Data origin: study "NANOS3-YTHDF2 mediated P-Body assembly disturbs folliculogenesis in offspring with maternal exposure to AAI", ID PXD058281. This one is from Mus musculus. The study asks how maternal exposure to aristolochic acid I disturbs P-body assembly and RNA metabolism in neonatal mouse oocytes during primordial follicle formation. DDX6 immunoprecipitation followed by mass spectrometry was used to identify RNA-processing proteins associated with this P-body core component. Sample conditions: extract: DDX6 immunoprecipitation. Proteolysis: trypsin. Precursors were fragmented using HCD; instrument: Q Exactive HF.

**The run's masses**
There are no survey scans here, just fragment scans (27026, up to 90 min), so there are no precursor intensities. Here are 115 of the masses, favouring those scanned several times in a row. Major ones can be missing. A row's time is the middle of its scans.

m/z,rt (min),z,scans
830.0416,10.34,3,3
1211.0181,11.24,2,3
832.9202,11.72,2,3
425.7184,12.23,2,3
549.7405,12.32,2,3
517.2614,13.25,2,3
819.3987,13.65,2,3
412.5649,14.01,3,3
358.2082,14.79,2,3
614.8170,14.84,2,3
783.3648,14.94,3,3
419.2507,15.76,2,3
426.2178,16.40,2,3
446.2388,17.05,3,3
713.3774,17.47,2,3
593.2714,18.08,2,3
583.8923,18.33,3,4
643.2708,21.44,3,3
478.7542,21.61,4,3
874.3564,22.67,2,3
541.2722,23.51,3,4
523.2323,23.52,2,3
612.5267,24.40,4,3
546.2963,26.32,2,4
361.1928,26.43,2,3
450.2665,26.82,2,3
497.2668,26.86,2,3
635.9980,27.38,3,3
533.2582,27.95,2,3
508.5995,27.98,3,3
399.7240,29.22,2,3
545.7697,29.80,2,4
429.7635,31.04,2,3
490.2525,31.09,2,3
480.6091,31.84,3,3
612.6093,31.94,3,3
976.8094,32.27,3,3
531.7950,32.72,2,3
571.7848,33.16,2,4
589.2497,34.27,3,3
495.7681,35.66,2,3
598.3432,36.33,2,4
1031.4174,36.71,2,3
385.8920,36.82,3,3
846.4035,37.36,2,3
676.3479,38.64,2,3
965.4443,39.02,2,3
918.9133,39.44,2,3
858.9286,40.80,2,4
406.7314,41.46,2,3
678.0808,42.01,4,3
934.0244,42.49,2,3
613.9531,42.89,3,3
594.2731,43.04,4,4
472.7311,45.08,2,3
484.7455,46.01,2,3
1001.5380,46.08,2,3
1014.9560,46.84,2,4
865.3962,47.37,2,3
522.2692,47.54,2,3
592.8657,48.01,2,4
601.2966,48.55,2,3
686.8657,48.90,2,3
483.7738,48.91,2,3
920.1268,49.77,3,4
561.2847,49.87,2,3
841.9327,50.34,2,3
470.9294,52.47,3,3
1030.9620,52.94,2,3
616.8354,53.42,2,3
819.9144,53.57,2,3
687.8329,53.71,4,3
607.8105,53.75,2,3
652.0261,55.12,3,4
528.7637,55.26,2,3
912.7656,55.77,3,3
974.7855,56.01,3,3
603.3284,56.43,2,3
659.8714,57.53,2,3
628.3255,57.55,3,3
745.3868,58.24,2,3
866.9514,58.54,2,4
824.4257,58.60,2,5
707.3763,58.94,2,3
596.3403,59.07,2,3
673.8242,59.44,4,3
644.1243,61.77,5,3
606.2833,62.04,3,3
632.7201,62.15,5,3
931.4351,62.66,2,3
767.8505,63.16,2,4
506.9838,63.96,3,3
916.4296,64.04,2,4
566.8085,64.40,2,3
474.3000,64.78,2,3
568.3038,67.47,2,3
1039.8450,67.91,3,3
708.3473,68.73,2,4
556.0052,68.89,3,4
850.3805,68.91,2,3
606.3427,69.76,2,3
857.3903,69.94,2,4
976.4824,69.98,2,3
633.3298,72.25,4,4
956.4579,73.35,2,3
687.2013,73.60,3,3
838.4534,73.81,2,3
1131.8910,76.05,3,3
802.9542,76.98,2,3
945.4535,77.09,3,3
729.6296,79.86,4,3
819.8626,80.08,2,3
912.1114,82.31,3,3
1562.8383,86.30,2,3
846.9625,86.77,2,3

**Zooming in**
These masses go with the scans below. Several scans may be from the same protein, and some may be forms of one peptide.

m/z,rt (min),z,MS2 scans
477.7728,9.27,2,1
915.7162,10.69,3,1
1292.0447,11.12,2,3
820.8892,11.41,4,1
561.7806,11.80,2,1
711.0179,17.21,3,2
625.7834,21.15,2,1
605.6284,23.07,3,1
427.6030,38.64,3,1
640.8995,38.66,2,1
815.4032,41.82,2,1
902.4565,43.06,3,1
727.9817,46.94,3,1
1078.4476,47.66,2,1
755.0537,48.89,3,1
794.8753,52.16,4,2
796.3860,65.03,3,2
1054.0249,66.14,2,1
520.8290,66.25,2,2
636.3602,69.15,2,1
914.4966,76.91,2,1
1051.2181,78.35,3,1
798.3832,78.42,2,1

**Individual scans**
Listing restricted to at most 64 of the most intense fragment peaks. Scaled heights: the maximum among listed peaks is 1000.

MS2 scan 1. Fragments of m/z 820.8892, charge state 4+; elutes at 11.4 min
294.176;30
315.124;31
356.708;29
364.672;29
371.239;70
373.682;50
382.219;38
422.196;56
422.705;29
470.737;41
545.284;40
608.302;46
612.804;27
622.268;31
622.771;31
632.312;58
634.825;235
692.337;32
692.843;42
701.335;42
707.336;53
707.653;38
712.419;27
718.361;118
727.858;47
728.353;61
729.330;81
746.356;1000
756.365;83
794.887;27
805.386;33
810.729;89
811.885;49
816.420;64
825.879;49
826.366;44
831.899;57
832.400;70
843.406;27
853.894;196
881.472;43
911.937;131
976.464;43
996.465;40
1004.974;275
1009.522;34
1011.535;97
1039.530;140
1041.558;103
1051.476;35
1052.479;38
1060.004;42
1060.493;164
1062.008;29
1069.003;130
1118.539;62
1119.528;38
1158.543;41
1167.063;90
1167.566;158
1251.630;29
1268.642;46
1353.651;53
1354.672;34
Annotation:
- y3 +PVR, 371.239
- y6 +QGR, 712.419
- y12, 1268.642
- y12^2, 634.825
- y13^2 +D, 692.337
- y14^2 +A, 727.858
- b3 +RPQ, 382.219
- b4 +Y, 545.284
- b5 +S, 632.312
- b6 +N, 746.356
- b6^2, 373.682
- b7 +P, 843.406
- b8^2 +P, 470.737
- b9 +V, 1039.530
- b11^2 +QG, 612.804
- b12 +E, 1353.651
- y10-NH3, 1009.522
- b6-H2O, 728.353
- b6-NH3, 729.330
- a6, 718.361
- a9, 1011.535
- int(PPVQGE), 608.302
- y13^2 M+1, 692.843
Best hit: RPQYSNPPVQGEVMENADNQGAGEQGRPVR
Est. probability: 0.90

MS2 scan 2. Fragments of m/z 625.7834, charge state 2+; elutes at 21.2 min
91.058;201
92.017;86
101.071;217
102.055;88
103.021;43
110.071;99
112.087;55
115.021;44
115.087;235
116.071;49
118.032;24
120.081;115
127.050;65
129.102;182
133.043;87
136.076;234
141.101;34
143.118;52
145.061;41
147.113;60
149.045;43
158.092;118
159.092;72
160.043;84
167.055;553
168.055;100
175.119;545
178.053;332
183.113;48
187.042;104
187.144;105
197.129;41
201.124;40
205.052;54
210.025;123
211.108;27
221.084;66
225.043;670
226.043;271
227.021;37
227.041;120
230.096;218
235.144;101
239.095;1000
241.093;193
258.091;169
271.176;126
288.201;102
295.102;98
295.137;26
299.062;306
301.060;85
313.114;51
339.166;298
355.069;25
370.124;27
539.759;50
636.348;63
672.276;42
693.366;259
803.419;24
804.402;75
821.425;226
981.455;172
Annotation:
- y1 +R, 175.119
- y2 +L, 288.201
- y5 +SNF, 636.348
- y6 +G, 693.366
- y7 +Q, 821.425
- y8 +C(cam), 981.455
- y9^2 +P, 539.759
- y1-NH3, 158.092
- y2-NH3, 271.176
- y7-H2O, 803.419
- y7-NH3, 804.402
- a2, 145.061
- imm Q, 101.071
- imm R-NH3, 112.087
- imm F, 120.081
- imm C(cam), 133.043
Best hit: GDPC(cam)QGSNFLR
Est. probability: 0.99

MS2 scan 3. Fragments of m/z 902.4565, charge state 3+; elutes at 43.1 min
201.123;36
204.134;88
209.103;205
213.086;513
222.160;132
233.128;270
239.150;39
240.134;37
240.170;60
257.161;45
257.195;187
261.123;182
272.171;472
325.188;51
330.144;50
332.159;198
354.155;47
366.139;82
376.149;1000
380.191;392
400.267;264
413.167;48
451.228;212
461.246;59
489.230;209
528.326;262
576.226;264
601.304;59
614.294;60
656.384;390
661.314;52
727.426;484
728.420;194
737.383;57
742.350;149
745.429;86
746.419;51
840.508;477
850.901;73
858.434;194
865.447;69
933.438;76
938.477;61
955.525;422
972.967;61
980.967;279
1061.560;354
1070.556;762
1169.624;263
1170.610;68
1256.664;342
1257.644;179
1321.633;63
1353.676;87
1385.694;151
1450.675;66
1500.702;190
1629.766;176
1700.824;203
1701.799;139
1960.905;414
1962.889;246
Annotation:
- y2 +PR, 272.171
- y3 +K, 400.267
- y4 +Q, 528.326
- y5 +Q, 656.384
- y6 +A, 727.426
- y7 +L, 840.508
- y8 +D, 955.525
- y9 +D, 1070.556
- y10 +V, 1169.624
- y11 +S, 1256.664
- y12 +E, 1385.694
- y13 +D, 1500.702
- y14 +E, 1629.766
- y15 +A, 1700.824
- y15^2, 850.901
- y17 +PY, 1960.905
- y17^2, 980.967
- b2 +KK, 257.195
- b6, 745.429
- b16^2, 933.438
- y13-NH3^2, 742.350
- b2-NH3, 240.170
- int(PD), 213.086
- int(PY-CO), 233.128
- int(QK), 257.161
- int(PY), 261.123
- int(PYA), 332.159
- int(PDY), 376.149
- int(PDYL), 489.230
- int(PYAED), 576.226
Best hit: KKPDYLPYAEDESVDDLAQQKPR
Est. probability: 0.90
Apparently also in the isolation window: LEHAYQPVQFEGSLGK [z=2] - y2 204.134, b3 380.191, b4 451.228, b5 614.294, y7 737.383, b8 938.477, y10 1061.560

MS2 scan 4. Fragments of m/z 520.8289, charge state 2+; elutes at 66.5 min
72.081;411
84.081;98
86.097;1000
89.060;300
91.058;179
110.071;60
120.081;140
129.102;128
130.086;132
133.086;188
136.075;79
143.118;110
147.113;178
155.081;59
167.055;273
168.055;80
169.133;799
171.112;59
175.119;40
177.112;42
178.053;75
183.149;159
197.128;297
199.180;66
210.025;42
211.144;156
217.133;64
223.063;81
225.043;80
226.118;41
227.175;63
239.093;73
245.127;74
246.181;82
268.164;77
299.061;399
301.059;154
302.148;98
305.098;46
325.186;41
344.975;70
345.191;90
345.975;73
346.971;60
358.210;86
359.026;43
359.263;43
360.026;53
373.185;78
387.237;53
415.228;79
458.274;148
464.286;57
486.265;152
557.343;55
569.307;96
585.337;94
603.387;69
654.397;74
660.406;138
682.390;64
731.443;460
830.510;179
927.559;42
Annotation:
- y1 +K, 147.113
- y2 +V, 246.181
- y3 +L, 359.263
- y5 +PF, 603.387
- y6 +G, 660.406
- y7 +A, 731.443
- y8 +V, 830.510
- y9 +P, 927.559
- y9^2, 464.286
- b2 +IP, 211.144
- b7, 682.390
- y1-H2O, 129.102
- y1-NH3, 130.086
- a2, 183.149
- a7, 654.397
- int(AGP), 226.118
- int(PVA), 268.164
- int(GPF), 302.148
- int(PVAG), 325.186
- int(PFL), 358.210
- int(AGPF), 373.185
- int(PVAGPF), 569.307
- imm V, 72.081
- imm K-NH3, 84.081
- imm L/I, 86.097
- imm F, 120.081
Best hit: IPVAGPFLVK
Est. probability: 0.99

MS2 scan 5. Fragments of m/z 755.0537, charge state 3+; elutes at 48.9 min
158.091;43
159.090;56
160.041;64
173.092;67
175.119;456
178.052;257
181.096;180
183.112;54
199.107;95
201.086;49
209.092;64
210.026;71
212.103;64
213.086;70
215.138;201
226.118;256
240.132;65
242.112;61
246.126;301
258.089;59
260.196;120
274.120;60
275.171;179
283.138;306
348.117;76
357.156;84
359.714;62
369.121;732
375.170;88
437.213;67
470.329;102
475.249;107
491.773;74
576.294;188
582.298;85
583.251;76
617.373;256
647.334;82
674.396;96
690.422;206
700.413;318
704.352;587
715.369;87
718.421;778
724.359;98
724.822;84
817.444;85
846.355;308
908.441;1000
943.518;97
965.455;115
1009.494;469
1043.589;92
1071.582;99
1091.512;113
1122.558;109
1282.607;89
Annotation:
- y3 +GAK, 275.171
- y5 +AE, 475.249
- y6 +T, 576.294
- y7 +A, 647.334
- y8 +G, 704.352
- y9 +I, 817.444
- y12 +GGC(cam), 1091.512
- b5, 617.373
- b6 +T, 718.421
- b6^2, 359.714
- b8 +PQ, 943.518
- b10 +GA, 1071.582
- b6-H2O, 700.413
- b9-H2O^2, 491.773
- a6, 690.422
- a10, 1043.589
- int(PQG), 283.138
Best hit: RVTLFTPQGATGGC(cam)IGATAEGAK
Est. probability: 0.99

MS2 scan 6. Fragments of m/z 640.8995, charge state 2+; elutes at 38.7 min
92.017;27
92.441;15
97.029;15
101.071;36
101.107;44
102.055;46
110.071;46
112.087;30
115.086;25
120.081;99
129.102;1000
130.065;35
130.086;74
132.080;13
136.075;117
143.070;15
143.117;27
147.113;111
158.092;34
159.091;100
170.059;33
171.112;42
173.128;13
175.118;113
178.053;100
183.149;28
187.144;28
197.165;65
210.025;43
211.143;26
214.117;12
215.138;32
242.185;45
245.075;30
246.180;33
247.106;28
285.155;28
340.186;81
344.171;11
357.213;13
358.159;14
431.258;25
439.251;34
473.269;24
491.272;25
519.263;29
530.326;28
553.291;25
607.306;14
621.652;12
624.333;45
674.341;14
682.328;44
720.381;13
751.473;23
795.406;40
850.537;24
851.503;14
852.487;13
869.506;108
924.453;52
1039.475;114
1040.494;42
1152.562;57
Annotation:
- y1 +K, 147.113
- y2 +V, 246.180
- y4 +NA, 431.258
- y5 +V, 530.326
- y8 +PLE, 869.506
- b2 +LG, 171.112
- b7, 751.473
- b8 +V, 850.537
- y1-H2O, 129.102
- y1-NH3, 130.086
- y8-H2O, 851.503
- y8-NH3, 852.487
- a2, 143.117
- imm K, 101.107
- imm E, 102.055
Best hit: LGLKPLEVNAVK
Est. probability: 0.90
Apparently also in the isolation window: KLDELYGTWR [z=2] - y1 175.118, b2 242.185, b3 357.213, y4 519.263, y5 682.328, y6 795.406, y7 924.453, y8 1039.475, y9 1152.562

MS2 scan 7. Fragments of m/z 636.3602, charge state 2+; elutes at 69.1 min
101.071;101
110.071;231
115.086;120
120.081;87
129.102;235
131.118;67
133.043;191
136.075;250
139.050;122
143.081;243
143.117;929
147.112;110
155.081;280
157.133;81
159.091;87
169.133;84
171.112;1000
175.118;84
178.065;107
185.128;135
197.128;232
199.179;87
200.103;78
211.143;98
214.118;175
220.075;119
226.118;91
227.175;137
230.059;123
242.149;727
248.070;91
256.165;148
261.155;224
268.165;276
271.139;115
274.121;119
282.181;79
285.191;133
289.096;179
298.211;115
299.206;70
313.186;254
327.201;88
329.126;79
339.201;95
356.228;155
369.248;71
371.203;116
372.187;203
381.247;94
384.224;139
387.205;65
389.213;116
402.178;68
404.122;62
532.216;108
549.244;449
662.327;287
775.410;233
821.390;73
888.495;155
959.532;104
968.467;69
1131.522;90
Annotation:
- y1 +K, 147.112
- y2 +N, 261.155
- y3 +Q, 389.213
- y4 +C(cam), 549.244
- y5 +L, 662.327
- y6 +L, 775.410
- y7 +L, 888.495
- y8 +A, 959.532
- b2 +GL, 171.112
- b3 +A, 242.149
- b4 +A, 313.186
- b5 +A, 384.224
- y1-H2O, 129.102
- y3-H2O, 371.203
- y3-NH3, 372.187
- y4-NH3, 532.216
- a2, 143.117
- a4, 285.191
- a5, 356.228
- int(AA-CO), 115.086
- int(AA), 143.081
- int(LA-CO), 157.133
- int(LA), 185.128
- int(LL-CO), 199.179
- int(AAA), 214.118
- int(LL), 227.175
- int(LAA), 256.165
- int(LC(cam)), 274.121
- int(C(cam)Q), 289.096
- int(ALL), 298.211
- int(LAAA), 327.201
- int(AALL), 369.248
- int(LLC(cam)), 387.205
- int(LC(cam)Q), 402.178
- imm Q, 101.071
- imm C(cam), 133.043
Best hit: GLAAALLLC(cam)QNK
Est. probability: 0.99

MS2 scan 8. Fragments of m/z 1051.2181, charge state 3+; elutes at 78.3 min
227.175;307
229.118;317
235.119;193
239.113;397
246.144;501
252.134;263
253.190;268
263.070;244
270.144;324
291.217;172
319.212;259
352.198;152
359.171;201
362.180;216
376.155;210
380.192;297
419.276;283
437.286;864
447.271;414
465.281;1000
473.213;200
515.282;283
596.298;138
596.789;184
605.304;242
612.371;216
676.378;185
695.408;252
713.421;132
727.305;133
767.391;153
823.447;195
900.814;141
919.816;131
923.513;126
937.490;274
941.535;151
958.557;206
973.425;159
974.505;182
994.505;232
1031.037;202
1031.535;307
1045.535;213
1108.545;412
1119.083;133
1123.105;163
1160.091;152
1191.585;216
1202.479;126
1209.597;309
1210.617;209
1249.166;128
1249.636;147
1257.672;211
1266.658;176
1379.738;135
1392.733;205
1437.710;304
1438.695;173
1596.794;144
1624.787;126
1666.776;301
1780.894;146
Annotation: nothing assigned
Best hit: unassigned

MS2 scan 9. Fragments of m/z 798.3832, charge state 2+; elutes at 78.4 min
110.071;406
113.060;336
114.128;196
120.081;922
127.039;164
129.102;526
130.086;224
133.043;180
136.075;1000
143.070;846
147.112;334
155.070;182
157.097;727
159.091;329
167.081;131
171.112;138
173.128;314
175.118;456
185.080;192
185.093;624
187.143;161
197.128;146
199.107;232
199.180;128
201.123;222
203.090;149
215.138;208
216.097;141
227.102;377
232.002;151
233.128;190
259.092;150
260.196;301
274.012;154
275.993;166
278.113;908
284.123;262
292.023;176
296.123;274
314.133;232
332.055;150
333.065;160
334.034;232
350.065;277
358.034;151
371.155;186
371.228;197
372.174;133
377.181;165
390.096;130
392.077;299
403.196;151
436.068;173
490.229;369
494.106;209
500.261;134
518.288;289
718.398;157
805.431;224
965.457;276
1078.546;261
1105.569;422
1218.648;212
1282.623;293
Annotation:
- y1 +K, 147.112
- y2 +L, 260.196
- y4 +EE, 518.288
- y6 +SI, 718.398
- y7 +S, 805.431
- y8 +C(cam), 965.457
- y9 +L, 1078.546
- y11 +GF, 1282.623
- b2 +SP, 185.093
- b3 +E, 314.133
- b4 +G, 371.155
- y1-H2O, 129.102
- y1-NH3, 130.086
- y3-H2O, 371.228
- b2-H2O, 167.081
- b3-H2O, 296.123
- a2, 157.097
- int(PEG), 284.123
- int(IEE), 372.174
- imm F, 120.081
- imm C(cam), 133.043
Best hit: SPEGFLC(cam)SSIEELK
Est. probability: 0.99

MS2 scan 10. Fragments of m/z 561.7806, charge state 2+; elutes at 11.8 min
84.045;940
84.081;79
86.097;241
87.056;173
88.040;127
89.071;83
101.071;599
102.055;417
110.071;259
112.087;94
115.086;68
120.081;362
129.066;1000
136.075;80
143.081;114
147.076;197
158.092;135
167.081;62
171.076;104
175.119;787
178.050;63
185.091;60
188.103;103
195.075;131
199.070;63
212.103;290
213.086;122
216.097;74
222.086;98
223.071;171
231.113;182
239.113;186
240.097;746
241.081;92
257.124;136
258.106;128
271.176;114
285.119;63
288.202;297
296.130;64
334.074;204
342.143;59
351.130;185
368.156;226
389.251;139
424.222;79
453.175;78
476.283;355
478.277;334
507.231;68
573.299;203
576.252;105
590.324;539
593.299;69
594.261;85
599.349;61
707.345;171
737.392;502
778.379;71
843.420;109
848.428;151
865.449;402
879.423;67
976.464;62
Annotation:
- y1 +R, 175.119
- y2 +I, 288.202
- y3 +T, 389.251
- y4 +S, 476.283
- y5 +N, 590.324
- y6 +F, 737.392
- y7 +Q, 865.449
- b2 +EQ, 258.106
- y1-NH3, 158.092
- y2-NH3, 271.176
- y5-NH3, 573.299
- y7-NH3, 848.428
- y7-H2O^2, 424.222
- b2-H2O, 240.097
- b2-NH3, 241.081
- b3-H2O, 368.156
- a1, 102.055
- int(QQ), 257.124
- imm E-H2O, 84.045
- imm L/I, 86.097
- imm N, 87.056
- imm Q, 101.071
- imm R-NH3, 112.087
- imm F, 120.081
Best hit: EQQFNSTIR
Est. probability: 0.99
Apparently also in the isolation window: HTGPNSPDTANDGFVR [z=3] - b2 239.113, y4 478.277, b5 507.231, y5 593.299, b6 594.261, y6 707.345, y7 778.379

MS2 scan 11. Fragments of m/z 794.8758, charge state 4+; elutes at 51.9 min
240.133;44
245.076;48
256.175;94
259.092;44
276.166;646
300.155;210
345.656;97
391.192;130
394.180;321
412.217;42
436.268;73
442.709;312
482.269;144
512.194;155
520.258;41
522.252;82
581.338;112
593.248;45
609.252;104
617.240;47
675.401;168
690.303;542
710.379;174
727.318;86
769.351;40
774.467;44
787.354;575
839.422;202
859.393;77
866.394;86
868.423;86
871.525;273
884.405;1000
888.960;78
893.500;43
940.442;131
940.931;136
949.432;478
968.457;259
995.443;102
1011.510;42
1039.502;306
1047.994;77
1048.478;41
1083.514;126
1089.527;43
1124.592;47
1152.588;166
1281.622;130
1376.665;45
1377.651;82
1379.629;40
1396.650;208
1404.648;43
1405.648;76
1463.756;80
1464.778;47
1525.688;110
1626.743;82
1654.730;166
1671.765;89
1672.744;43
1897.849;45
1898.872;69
Annotation:
- y2 +TR, 276.166
- y3 +D, 391.192
- y5 +SD, 593.248
- y6 +P, 690.303
- y6^2, 345.656
- y7 +P, 787.354
- y7^2, 394.180
- y8 +P, 884.405
- y8^2, 442.709
- y10 +AQ, 1083.514
- b2 +RV, 256.175
- b4 +PE, 482.269
- b5 +V, 581.338
- b6 +E, 710.379
- b7 +E, 839.422
- b8 +E, 968.457
- b9 +A, 1039.502
- b9^2, 520.258
- b10 +L, 1152.588
- b11 +E, 1281.622
- b12 +D, 1396.650
- b13 +E, 1525.688
- b14 +E, 1654.730
- b16 +KD, 1897.849
- b16^2, 949.432
- y7-H2O, 769.351
- y8-H2O, 866.394
- y9-NH3, 995.443
- b12-NH3, 1379.629
- b16-NH3^2, 940.931
- a9, 1011.510
- a10, 1124.592
- a14, 1626.743
- int(ED), 245.076
- int(EE), 259.092
- int(PPSDD), 512.194
- int(PPPSDD), 609.252
Best hit: RVPEVEEEALEDEEKDPVAQPPPSDDTR
Est. probability: 0.99

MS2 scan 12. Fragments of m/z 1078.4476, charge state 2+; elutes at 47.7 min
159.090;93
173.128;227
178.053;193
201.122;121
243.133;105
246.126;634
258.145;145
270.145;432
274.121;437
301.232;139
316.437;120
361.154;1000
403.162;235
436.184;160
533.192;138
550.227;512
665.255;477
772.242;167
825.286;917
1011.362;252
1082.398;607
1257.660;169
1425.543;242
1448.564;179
Annotation:
- y3 +C(cam)EK, 436.184
- y4 +N, 550.227
- y5 +D, 665.255
- y6 +C(cam), 825.286
- y7 +W, 1011.362
- y8 +A, 1082.398
- y11 +NTQ, 1425.543
- b2 +SI, 201.122
- b3 +C(cam), 361.154
- y2-H2O, 258.145
- a2, 173.128
- int(LE), 243.133
- int(IC(cam)-CO), 246.126
- int(IC(cam)), 274.121
- int(C(cam)LE), 403.162
- imm W, 159.090
Best hit: SIC(cam)LEQNTQAWC(cam)DNC(cam)EK
Est. probability: 0.99

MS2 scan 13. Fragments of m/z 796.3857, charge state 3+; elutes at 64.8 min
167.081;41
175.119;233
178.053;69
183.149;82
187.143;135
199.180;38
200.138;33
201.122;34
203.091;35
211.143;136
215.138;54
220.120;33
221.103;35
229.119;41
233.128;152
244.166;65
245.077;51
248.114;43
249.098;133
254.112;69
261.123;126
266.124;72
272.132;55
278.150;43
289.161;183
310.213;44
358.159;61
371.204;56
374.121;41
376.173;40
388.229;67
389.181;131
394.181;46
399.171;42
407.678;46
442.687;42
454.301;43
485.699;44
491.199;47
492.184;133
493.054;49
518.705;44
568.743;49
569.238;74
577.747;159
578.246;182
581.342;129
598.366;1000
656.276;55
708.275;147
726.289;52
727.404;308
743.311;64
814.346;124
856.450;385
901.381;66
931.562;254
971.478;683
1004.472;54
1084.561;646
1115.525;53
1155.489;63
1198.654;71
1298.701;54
Annotation:
- y1 +R, 175.119
- y2 +N, 289.161
- y3 +V, 388.229
- y5 +PI, 598.366
- y6 +E, 727.404
- y7 +E, 856.450
- y8 +D, 971.478
- y9 +L, 1084.561
- y11 +TI, 1298.701
- b2 +QH, 266.124
- b3 +Q, 394.181
- b5 +DF, 656.276
- b6 +S, 743.311
- b7 +A, 814.346
- b7^2, 407.678
- b8 +S, 901.381
- y2-NH3, 272.132
- y3-NH3, 371.204
- y5-NH3, 581.342
- b2-H2O, 248.114
- b2-NH3, 249.098
- b3-H2O, 376.173
- b4-H2O, 491.199
- b4-NH3, 492.184
- b6-NH3, 726.289
- b9-H2O^2, 485.699
- int(PI-CO), 183.149
- int(TI-CO), 187.143
- int(LD-CO), 201.122
- int(PI), 211.143
- int(TI), 215.138
- int(LD), 229.119
- int(DE), 245.077
- int(PIV), 310.213
- int(LDE), 358.159
- int(DEE), 374.121
Best hit: QHQDFSASSTTILDEEPIVNR
Est. probability: 0.99

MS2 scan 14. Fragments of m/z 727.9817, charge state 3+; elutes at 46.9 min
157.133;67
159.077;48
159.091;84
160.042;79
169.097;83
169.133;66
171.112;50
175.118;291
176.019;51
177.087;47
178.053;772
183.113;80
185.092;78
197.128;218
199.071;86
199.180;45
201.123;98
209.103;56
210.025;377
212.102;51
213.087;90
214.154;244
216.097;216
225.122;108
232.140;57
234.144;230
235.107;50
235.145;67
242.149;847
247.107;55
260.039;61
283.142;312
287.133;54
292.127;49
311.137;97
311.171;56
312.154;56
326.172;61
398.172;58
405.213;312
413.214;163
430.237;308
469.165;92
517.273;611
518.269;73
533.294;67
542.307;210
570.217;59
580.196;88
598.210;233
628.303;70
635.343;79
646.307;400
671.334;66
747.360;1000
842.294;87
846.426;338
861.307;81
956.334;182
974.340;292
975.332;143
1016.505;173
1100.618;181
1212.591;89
Annotation:
- y1 +R, 175.118
- y2 +G, 232.140
- y4 +PT, 430.237
- y5 +S, 517.273
- y6 +E, 646.307
- y7 +T, 747.360
- y8 +V, 846.426
- b4, 469.165
- b5 +E, 598.210
- b8 +FDN, 974.340
- y4-NH3, 413.214
- y6-H2O, 628.303
- b2-H2O, 199.071
- b5-H2O, 580.196
- b7-H2O, 842.294
- b8-H2O, 956.334
- a5, 570.217
Best hit: ESDHEFDNFSQVTESPTGR
Est. probability: 0.99

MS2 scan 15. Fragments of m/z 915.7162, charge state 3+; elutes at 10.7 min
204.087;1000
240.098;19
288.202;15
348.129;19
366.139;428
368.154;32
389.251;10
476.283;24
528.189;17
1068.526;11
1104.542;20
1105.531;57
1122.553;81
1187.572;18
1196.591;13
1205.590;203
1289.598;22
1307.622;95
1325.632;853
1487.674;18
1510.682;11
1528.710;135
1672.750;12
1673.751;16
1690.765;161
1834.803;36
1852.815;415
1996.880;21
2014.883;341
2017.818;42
Annotation:
- y2 +IR, 288.202
- y3 +T, 389.251
- y4 +S, 476.283
- b2-H2O, 240.098
- b3-H2O, 368.154
- oxonium HexNAc, 204.087
- oxonium HexHexNAc, 366.139
- oxonium Hex2HexNAc, 528.189
- Y0, 1122.553
- Y1, 1325.632
- Y2, 1528.710
- Y3, 1690.765
- Y4, 1852.815
- Y5, 2014.883
Best hit: EQQFN(HexNAc4Hex5)STIR
Est. probability: 0.90

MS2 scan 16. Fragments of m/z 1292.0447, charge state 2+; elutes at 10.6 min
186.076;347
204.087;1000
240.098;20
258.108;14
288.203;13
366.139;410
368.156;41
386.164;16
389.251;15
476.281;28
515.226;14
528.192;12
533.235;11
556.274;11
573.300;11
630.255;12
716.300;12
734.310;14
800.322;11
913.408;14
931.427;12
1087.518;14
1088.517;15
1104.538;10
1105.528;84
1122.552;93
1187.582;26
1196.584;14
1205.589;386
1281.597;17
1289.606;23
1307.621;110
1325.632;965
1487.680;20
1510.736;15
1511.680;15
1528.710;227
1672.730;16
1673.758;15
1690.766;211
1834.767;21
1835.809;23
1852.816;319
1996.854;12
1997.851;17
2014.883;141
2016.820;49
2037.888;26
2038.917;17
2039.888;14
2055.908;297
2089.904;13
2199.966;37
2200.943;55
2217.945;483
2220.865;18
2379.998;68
Annotation:
- y2 +IR, 288.203
- y3 +T, 389.251
- y4 +S, 476.281
- b2 +EQ, 258.108
- b3 +Q, 386.164
- b4 +F, 533.235
- b6 +NS, 734.310
- y5-NH3, 573.300
- b2-H2O, 240.098
- b3-H2O, 368.156
- b4-H2O, 515.226
- b5-NH3, 630.255
- b6-H2O, 716.300
- oxonium HexNAc-H2O, 186.076
- oxonium HexNAc, 204.087
- oxonium HexHexNAc, 366.139
- oxonium Hex2HexNAc, 528.192
- Y0, 1122.552
- Y1, 1325.632
- Y2, 1528.710
- Y3, 1690.766
- Y4, 1852.816
- Y5, 2014.883
Best hit: EQQFN(HexNAc4Hex4)STIR
Est. probability: 0.90

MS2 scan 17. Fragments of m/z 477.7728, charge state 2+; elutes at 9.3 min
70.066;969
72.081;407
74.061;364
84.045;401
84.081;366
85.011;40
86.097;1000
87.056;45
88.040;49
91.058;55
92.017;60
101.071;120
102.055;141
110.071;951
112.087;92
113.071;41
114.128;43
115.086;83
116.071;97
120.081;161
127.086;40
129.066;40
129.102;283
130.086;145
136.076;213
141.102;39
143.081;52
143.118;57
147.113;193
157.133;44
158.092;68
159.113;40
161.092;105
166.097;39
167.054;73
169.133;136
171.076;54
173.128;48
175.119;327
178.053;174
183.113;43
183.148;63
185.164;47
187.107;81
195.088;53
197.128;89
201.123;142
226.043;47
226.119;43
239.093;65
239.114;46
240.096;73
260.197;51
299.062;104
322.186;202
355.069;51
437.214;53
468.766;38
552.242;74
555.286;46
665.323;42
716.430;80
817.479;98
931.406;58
Annotation:
- y1 +R, 175.119
- y6, 716.430
- y7 +T, 817.479
- b2 +HT, 239.114
- y1-NH3, 158.092
- prec-H2O^2, 468.766
- imm V, 72.081
- imm T, 74.061
- imm E-H2O, 84.045
- imm L/I, 86.097
- imm E, 102.055
- imm H, 110.071
- imm R-NH3, 112.087
Best hit: HTSELVLR
Est. probability: 0.45
Other contenders: HTRQTRR (prob. 0.05)
More than one peptide fits the precursor and some of the fragments.

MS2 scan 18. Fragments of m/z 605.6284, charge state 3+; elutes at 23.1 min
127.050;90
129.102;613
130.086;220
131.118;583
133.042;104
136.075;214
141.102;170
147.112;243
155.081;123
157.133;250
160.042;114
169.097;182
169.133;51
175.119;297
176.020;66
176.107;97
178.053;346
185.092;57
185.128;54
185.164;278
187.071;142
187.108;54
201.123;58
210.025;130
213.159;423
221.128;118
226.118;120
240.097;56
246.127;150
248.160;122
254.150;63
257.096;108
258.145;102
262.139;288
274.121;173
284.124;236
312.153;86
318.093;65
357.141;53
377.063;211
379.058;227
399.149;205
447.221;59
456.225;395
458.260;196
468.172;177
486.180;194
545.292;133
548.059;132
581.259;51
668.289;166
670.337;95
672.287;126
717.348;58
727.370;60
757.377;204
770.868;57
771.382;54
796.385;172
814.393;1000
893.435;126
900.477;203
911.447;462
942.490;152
Annotation:
- y1 +K, 147.112
- y2 +D, 262.139
- y4 +PV, 458.260
- y5 +S, 545.292
- y7 +GD, 717.348
- y8 +P, 814.393
- y9 +K, 942.490
- b2 +LC(cam), 274.121
- y1-H2O, 129.102
- y1-NH3, 130.086
- y8-H2O, 796.385
- a2, 246.127
- int(PAD), 284.124
- int(PVD), 312.153
- int(DDS), 318.093
- int(PGDS), 357.141
- int(PADD), 399.149
- int(PADDS), 486.180
- imm C(cam), 133.042
Best hit: LC(cam)PADDSIKPGDSPVDK isolated at M+1
Est. probability: 0.99

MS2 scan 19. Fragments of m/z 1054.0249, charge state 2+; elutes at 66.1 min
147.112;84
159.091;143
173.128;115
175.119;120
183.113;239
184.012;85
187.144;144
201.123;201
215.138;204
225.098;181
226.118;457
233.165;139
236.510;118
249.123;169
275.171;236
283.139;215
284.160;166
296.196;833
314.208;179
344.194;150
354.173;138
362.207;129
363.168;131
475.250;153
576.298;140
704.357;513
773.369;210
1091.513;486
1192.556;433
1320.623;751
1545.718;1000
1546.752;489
Against scan 5, the neutral mass is about 156.10 Da lighter. Shared peaks include scan 5's y3, y5, y6, y8 and y12.
Annotation:
- y1 +K, 147.112
- y3 +GA, 275.171
- y5 +AE, 475.250
- y6 +T, 576.298
- y8 +GA, 704.357
- y12, 1091.513
- y13 +T, 1192.556
- y15 +GA, 1320.623
- y17 +PQ, 1545.718
- y17^2, 773.369
- b2 +VT, 201.123
- b3 +L, 314.208
- b2-H2O, 183.113
- b3-H2O, 296.196
- a2, 173.128
- int(TL-CO), 187.144
- int(TL), 215.138
- int(PQ), 226.118
- int(FT), 249.123
- int(PQG), 283.139
- int(TLF-H2O), 344.194
- int(PQGA), 354.173
- int(TLF), 362.207
Best hit: VTLFTPQGATGGC(cam)IGATAEGAK
Est. probability: 0.99

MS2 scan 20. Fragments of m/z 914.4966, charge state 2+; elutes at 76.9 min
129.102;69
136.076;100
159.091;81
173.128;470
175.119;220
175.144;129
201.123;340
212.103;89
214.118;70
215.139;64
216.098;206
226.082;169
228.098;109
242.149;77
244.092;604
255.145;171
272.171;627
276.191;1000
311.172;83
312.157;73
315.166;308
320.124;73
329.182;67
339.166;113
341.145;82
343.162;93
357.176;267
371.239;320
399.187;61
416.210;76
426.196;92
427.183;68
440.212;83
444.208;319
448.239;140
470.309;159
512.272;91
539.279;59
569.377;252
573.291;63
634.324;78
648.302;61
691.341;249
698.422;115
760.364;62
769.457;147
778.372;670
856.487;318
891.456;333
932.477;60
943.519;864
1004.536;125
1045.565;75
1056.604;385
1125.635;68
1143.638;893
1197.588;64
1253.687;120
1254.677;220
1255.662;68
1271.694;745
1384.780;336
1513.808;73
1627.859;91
Annotation:
- y1 +R, 175.119
- y2 +P, 272.171
- y3 +V, 371.239
- y4 +V, 470.309
- y5 +V, 569.377
- y6 +E, 698.422
- y7 +A, 769.457
- y8 +S, 856.487
- y9 +S, 943.519
- y10 +L, 1056.604
- y11 +S, 1143.638
- y12 +Q, 1271.694
- y13 +L, 1384.780
- y14 +E, 1513.808
- y15 +N, 1627.859
- b2 +TV, 201.123
- b3 +N, 315.166
- b4 +E, 444.208
- y2-NH3, 255.145
- y11-H2O, 1125.635
- y12-H2O, 1253.687
- y12-NH3, 1254.677
- b4-H2O, 426.196
- b4-NH3, 427.183
- b5-H2O, 539.279
- a2, 173.128
- int(VN), 214.118
- int(QS), 216.098
- int(NE-H2O), 226.082
- int(LQ), 242.149
- int(NE), 244.092
- int(LQS-H2O), 311.172
- int(LQS), 329.182
- int(NEL-H2O), 339.166
- int(VNE), 343.162
- int(NEL), 357.176
Best hit: TVNELQSLSSAEVVVPR
Est. probability: 0.99

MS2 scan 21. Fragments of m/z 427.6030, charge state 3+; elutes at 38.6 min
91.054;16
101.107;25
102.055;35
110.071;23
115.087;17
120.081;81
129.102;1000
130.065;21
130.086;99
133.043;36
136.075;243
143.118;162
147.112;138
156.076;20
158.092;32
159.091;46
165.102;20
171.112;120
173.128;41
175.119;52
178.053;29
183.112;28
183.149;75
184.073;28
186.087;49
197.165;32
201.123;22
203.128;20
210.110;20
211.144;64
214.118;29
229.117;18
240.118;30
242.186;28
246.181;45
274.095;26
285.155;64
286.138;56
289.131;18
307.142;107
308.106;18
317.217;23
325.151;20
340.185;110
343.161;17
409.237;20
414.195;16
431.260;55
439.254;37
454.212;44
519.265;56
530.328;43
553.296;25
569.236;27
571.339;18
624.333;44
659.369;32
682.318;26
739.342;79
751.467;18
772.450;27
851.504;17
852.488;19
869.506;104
The same neutral mass as scan 6, in a different charge state and at about the same time. The peaks in common include scan 6's b2, b7, y1, y2, y4, y5 and y8.
Annotation:
- y1 +K, 147.112
- y2 +V, 246.181
- y3 +A, 317.217
- y4 +N, 431.260
- y5 +V, 530.328
- y6 +E, 659.369
- y7 +L, 772.450
- y8 +P, 869.506
- b2 +LG, 171.112
- b7, 751.467
- y1-H2O, 129.102
- y1-NH3, 130.086
- y8-H2O, 851.504
- a2, 143.118
- int(VNA), 285.155
- int(EVN-H2O), 325.151
- int(PLE), 340.185
- int(EVN), 343.161
- int(EVNA), 414.195
- int(PLEV), 439.254
- int(PLEVN), 553.296
- int(PLEVNA), 624.333
- imm K, 101.107
- imm E, 102.055
Best hit: LGLKPLEVNAVK
Est. probability: 0.99
Apparently also in the isolation window: IGLDFC(cam)K [z=2] - y2 307.142, y3 454.212, y4 569.236, y5 682.318, y6 739.342

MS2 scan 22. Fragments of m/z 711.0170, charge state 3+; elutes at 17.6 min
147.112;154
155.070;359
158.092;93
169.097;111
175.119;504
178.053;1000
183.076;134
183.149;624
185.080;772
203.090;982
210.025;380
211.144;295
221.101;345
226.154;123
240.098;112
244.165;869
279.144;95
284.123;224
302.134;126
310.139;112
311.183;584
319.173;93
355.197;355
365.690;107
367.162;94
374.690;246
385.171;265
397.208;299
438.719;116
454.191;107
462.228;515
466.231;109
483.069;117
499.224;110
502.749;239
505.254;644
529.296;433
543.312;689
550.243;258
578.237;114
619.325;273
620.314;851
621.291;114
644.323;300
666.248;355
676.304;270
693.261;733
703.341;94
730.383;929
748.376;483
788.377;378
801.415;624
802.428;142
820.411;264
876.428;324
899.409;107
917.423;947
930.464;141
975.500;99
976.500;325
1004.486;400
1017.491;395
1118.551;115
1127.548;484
Annotation: nothing assigned
Best hit: not identified

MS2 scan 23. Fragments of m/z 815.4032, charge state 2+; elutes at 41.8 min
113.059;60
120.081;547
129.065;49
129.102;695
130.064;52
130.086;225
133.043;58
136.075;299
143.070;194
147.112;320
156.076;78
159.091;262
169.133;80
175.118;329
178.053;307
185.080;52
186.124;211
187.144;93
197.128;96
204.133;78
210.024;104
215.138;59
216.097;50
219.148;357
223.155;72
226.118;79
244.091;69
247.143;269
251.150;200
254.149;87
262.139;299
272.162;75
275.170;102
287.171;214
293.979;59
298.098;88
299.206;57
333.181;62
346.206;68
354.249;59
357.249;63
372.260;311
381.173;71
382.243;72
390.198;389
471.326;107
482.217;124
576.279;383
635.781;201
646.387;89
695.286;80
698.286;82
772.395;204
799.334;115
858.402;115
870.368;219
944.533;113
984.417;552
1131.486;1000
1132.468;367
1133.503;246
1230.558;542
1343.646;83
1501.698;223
Annotation:
- y1 +R, 175.118
- y3 +FC(cam), 482.217
- y5 +SE, 698.286
- y6 +T, 799.334
- y7 +A, 870.368
- y8 +N, 984.417
- y9 +F, 1131.486
- y10 +V, 1230.558
- y11 +I, 1343.646
- y13 +GT, 1501.698
- b2 +KG, 186.124
- b3 +T, 287.171
- b6 +IVF, 646.387
- b4-H2O, 382.243
- int(GTI-H2O), 254.149
- int(GTI), 272.162
- imm F, 120.081
- imm C(cam), 133.043
Best hit: KGTIVFNATSEFC(cam)R
Est. probability: 0.99

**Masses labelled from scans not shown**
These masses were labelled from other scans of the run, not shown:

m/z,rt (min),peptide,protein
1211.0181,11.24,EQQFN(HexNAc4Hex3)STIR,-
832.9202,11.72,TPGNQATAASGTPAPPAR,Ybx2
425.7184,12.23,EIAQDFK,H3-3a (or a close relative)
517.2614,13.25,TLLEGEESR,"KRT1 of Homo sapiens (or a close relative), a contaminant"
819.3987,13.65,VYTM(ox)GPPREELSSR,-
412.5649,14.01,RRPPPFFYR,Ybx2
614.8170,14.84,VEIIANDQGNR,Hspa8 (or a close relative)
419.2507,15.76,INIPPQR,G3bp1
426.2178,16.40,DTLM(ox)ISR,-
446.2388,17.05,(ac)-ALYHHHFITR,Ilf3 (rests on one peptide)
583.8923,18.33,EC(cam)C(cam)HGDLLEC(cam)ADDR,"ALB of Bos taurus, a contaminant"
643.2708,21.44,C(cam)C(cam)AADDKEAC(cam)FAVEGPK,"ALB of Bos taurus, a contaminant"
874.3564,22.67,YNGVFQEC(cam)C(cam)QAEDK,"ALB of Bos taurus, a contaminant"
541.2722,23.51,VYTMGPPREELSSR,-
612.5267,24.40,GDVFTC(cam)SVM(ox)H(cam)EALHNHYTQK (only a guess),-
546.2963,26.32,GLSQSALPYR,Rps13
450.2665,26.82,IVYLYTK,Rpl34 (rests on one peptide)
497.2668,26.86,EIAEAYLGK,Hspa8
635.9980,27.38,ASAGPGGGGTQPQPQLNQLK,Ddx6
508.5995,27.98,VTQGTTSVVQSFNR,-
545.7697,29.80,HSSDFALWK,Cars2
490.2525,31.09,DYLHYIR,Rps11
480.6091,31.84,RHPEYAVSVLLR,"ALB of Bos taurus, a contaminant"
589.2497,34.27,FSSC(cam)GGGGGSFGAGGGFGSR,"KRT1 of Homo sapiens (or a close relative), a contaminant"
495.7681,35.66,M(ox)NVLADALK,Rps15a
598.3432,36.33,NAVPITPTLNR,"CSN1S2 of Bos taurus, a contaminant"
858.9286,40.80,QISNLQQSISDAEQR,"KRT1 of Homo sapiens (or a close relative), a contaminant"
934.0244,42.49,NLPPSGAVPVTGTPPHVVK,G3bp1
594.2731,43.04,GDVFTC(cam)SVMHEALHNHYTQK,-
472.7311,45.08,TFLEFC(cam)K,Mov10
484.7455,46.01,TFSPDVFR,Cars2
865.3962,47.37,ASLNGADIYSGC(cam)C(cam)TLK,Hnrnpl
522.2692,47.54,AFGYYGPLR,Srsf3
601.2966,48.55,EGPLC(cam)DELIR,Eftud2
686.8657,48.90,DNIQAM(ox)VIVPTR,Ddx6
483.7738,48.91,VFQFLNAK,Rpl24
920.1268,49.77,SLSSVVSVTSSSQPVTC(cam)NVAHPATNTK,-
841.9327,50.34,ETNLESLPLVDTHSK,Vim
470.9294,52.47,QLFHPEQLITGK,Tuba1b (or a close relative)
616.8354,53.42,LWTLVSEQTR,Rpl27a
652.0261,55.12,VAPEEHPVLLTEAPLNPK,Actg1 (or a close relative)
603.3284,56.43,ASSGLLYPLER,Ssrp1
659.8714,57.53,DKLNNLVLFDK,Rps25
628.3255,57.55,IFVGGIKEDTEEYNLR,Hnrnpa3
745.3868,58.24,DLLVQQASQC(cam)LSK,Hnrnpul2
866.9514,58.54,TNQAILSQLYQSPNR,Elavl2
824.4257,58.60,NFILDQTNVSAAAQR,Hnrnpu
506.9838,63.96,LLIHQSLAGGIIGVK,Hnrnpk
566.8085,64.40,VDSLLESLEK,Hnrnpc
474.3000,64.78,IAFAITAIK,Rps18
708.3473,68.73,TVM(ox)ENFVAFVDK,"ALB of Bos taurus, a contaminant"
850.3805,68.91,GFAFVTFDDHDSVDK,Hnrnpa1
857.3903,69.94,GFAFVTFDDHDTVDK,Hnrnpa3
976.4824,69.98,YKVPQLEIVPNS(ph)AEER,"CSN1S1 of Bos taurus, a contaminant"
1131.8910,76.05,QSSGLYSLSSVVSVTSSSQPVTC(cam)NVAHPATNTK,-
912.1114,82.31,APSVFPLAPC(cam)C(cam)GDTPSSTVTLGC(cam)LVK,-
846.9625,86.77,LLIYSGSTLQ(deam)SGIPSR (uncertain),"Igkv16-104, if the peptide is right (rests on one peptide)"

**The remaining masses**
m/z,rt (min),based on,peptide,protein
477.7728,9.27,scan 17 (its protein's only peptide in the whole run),HTSELVLR (only a guess),"Rbm45, if the peptide is right (rests on one peptide)"
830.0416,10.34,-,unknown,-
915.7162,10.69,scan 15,EQQFN(HexNAc4Hex5)STIR,-
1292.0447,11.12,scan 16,EQQFN(HexNAc4Hex4)STIR,-
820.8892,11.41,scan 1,RPQYSNPPVQGEVMENADNQGAGEQGRPVR,Ybx1
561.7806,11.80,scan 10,EQQFNSTIR,-
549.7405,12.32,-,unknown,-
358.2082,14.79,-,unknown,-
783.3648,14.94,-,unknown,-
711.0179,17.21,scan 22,unknown,-
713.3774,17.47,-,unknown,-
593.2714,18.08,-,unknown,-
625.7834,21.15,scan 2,GDPC(cam)QGSNFLR,Pan2
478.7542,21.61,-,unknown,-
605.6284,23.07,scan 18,LC(cam)PADDSIKPGDSPVDK isolated at M+1,Upf3b
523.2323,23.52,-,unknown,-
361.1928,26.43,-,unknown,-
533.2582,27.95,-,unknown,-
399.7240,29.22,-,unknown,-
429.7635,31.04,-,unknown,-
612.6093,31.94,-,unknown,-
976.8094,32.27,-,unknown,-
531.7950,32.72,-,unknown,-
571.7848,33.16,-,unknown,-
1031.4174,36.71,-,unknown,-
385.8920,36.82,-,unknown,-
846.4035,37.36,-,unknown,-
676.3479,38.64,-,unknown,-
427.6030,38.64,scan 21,LGLKPLEVNAVK,Sart1
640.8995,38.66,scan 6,LGLKPLEVNAVK,Sart1
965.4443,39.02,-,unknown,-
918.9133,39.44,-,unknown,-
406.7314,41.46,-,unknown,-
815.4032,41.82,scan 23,KGTIVFNATSEFC(cam)R,Sart1
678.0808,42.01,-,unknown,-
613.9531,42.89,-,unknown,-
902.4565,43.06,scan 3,KKPDYLPYAEDESVDDLAQQKPR,Sart1
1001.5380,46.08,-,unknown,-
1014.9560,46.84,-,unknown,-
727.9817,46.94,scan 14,ESDHEFDNFSQVTESPTGR,Pan2
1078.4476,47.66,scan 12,SIC(cam)LEQNTQAWC(cam)DNC(cam)EK,Pan2
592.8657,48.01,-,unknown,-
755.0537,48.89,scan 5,RVTLFTPQGATGGC(cam)IGATAEGAK,Upf3b
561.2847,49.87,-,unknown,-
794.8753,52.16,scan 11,RVPEVEEEALEDEEKDPVAQPPPSDDTR,Sart1
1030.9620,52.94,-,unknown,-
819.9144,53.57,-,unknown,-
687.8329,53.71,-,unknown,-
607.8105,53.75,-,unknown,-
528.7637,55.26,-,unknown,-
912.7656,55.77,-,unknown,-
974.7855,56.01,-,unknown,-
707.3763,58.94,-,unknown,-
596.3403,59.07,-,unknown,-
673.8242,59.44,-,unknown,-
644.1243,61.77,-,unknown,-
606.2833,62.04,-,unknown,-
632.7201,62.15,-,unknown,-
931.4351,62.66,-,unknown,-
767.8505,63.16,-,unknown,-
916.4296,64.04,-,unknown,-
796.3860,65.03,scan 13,QHQDFSASSTTILDEEPIVNR,Sart1
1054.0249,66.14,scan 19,VTLFTPQGATGGC(cam)IGATAEGAK,Upf3b
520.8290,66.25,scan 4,IPVAGPFLVK,Igf2bp3
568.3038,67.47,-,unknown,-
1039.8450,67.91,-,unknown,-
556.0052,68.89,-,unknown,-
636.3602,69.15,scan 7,GLAAALLLC(cam)QNK,Sart1
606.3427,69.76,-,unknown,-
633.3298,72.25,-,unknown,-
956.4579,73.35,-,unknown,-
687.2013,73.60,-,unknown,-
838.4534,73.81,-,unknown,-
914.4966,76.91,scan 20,TVNELQSLSSAEVVVPR,Igf2bp3
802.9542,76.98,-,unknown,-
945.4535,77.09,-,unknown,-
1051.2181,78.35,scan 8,unknown,-
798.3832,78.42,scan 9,SPEGFLC(cam)SSIEELK,Pan2
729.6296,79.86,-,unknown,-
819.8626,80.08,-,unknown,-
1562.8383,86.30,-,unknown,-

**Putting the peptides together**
- Scans 2, 9, 12 and 14: 4 peptides of PAN2-PAN3 deadenylation complex catalytic subunit Pan2 (Pan2, Q8BGF7). These scans cover residues 460-478, 571-581, 702-718 and 784-797 of its 1200 residues.
- Scans 3, 6, 7, 11, 13, 21 and 23: 6 peptides of U4/U6.U5 tri-snRNP-associated protein 1 (Sart1, Q9Z315). These scans cover residues 130-141, 309-331, 446-473, 554-567 and 622-654 of its 806 residues.
- Scans 4 and 20: 2 peptides of Insulin-like growth factor 2 mRNA-binding protein 3 (Igf2bp3, Q9CPN8). These scans cover residues 27-36 and 509-525 of its 579 residues.
- Scans 5, 18 and 19: 3 peptides of UPF3 regulator of nonsense transcripts homolog B (yeast) (Upf3b, Q3ULL6). These scans cover residues 13-35 and 441-457 of its 472 residues.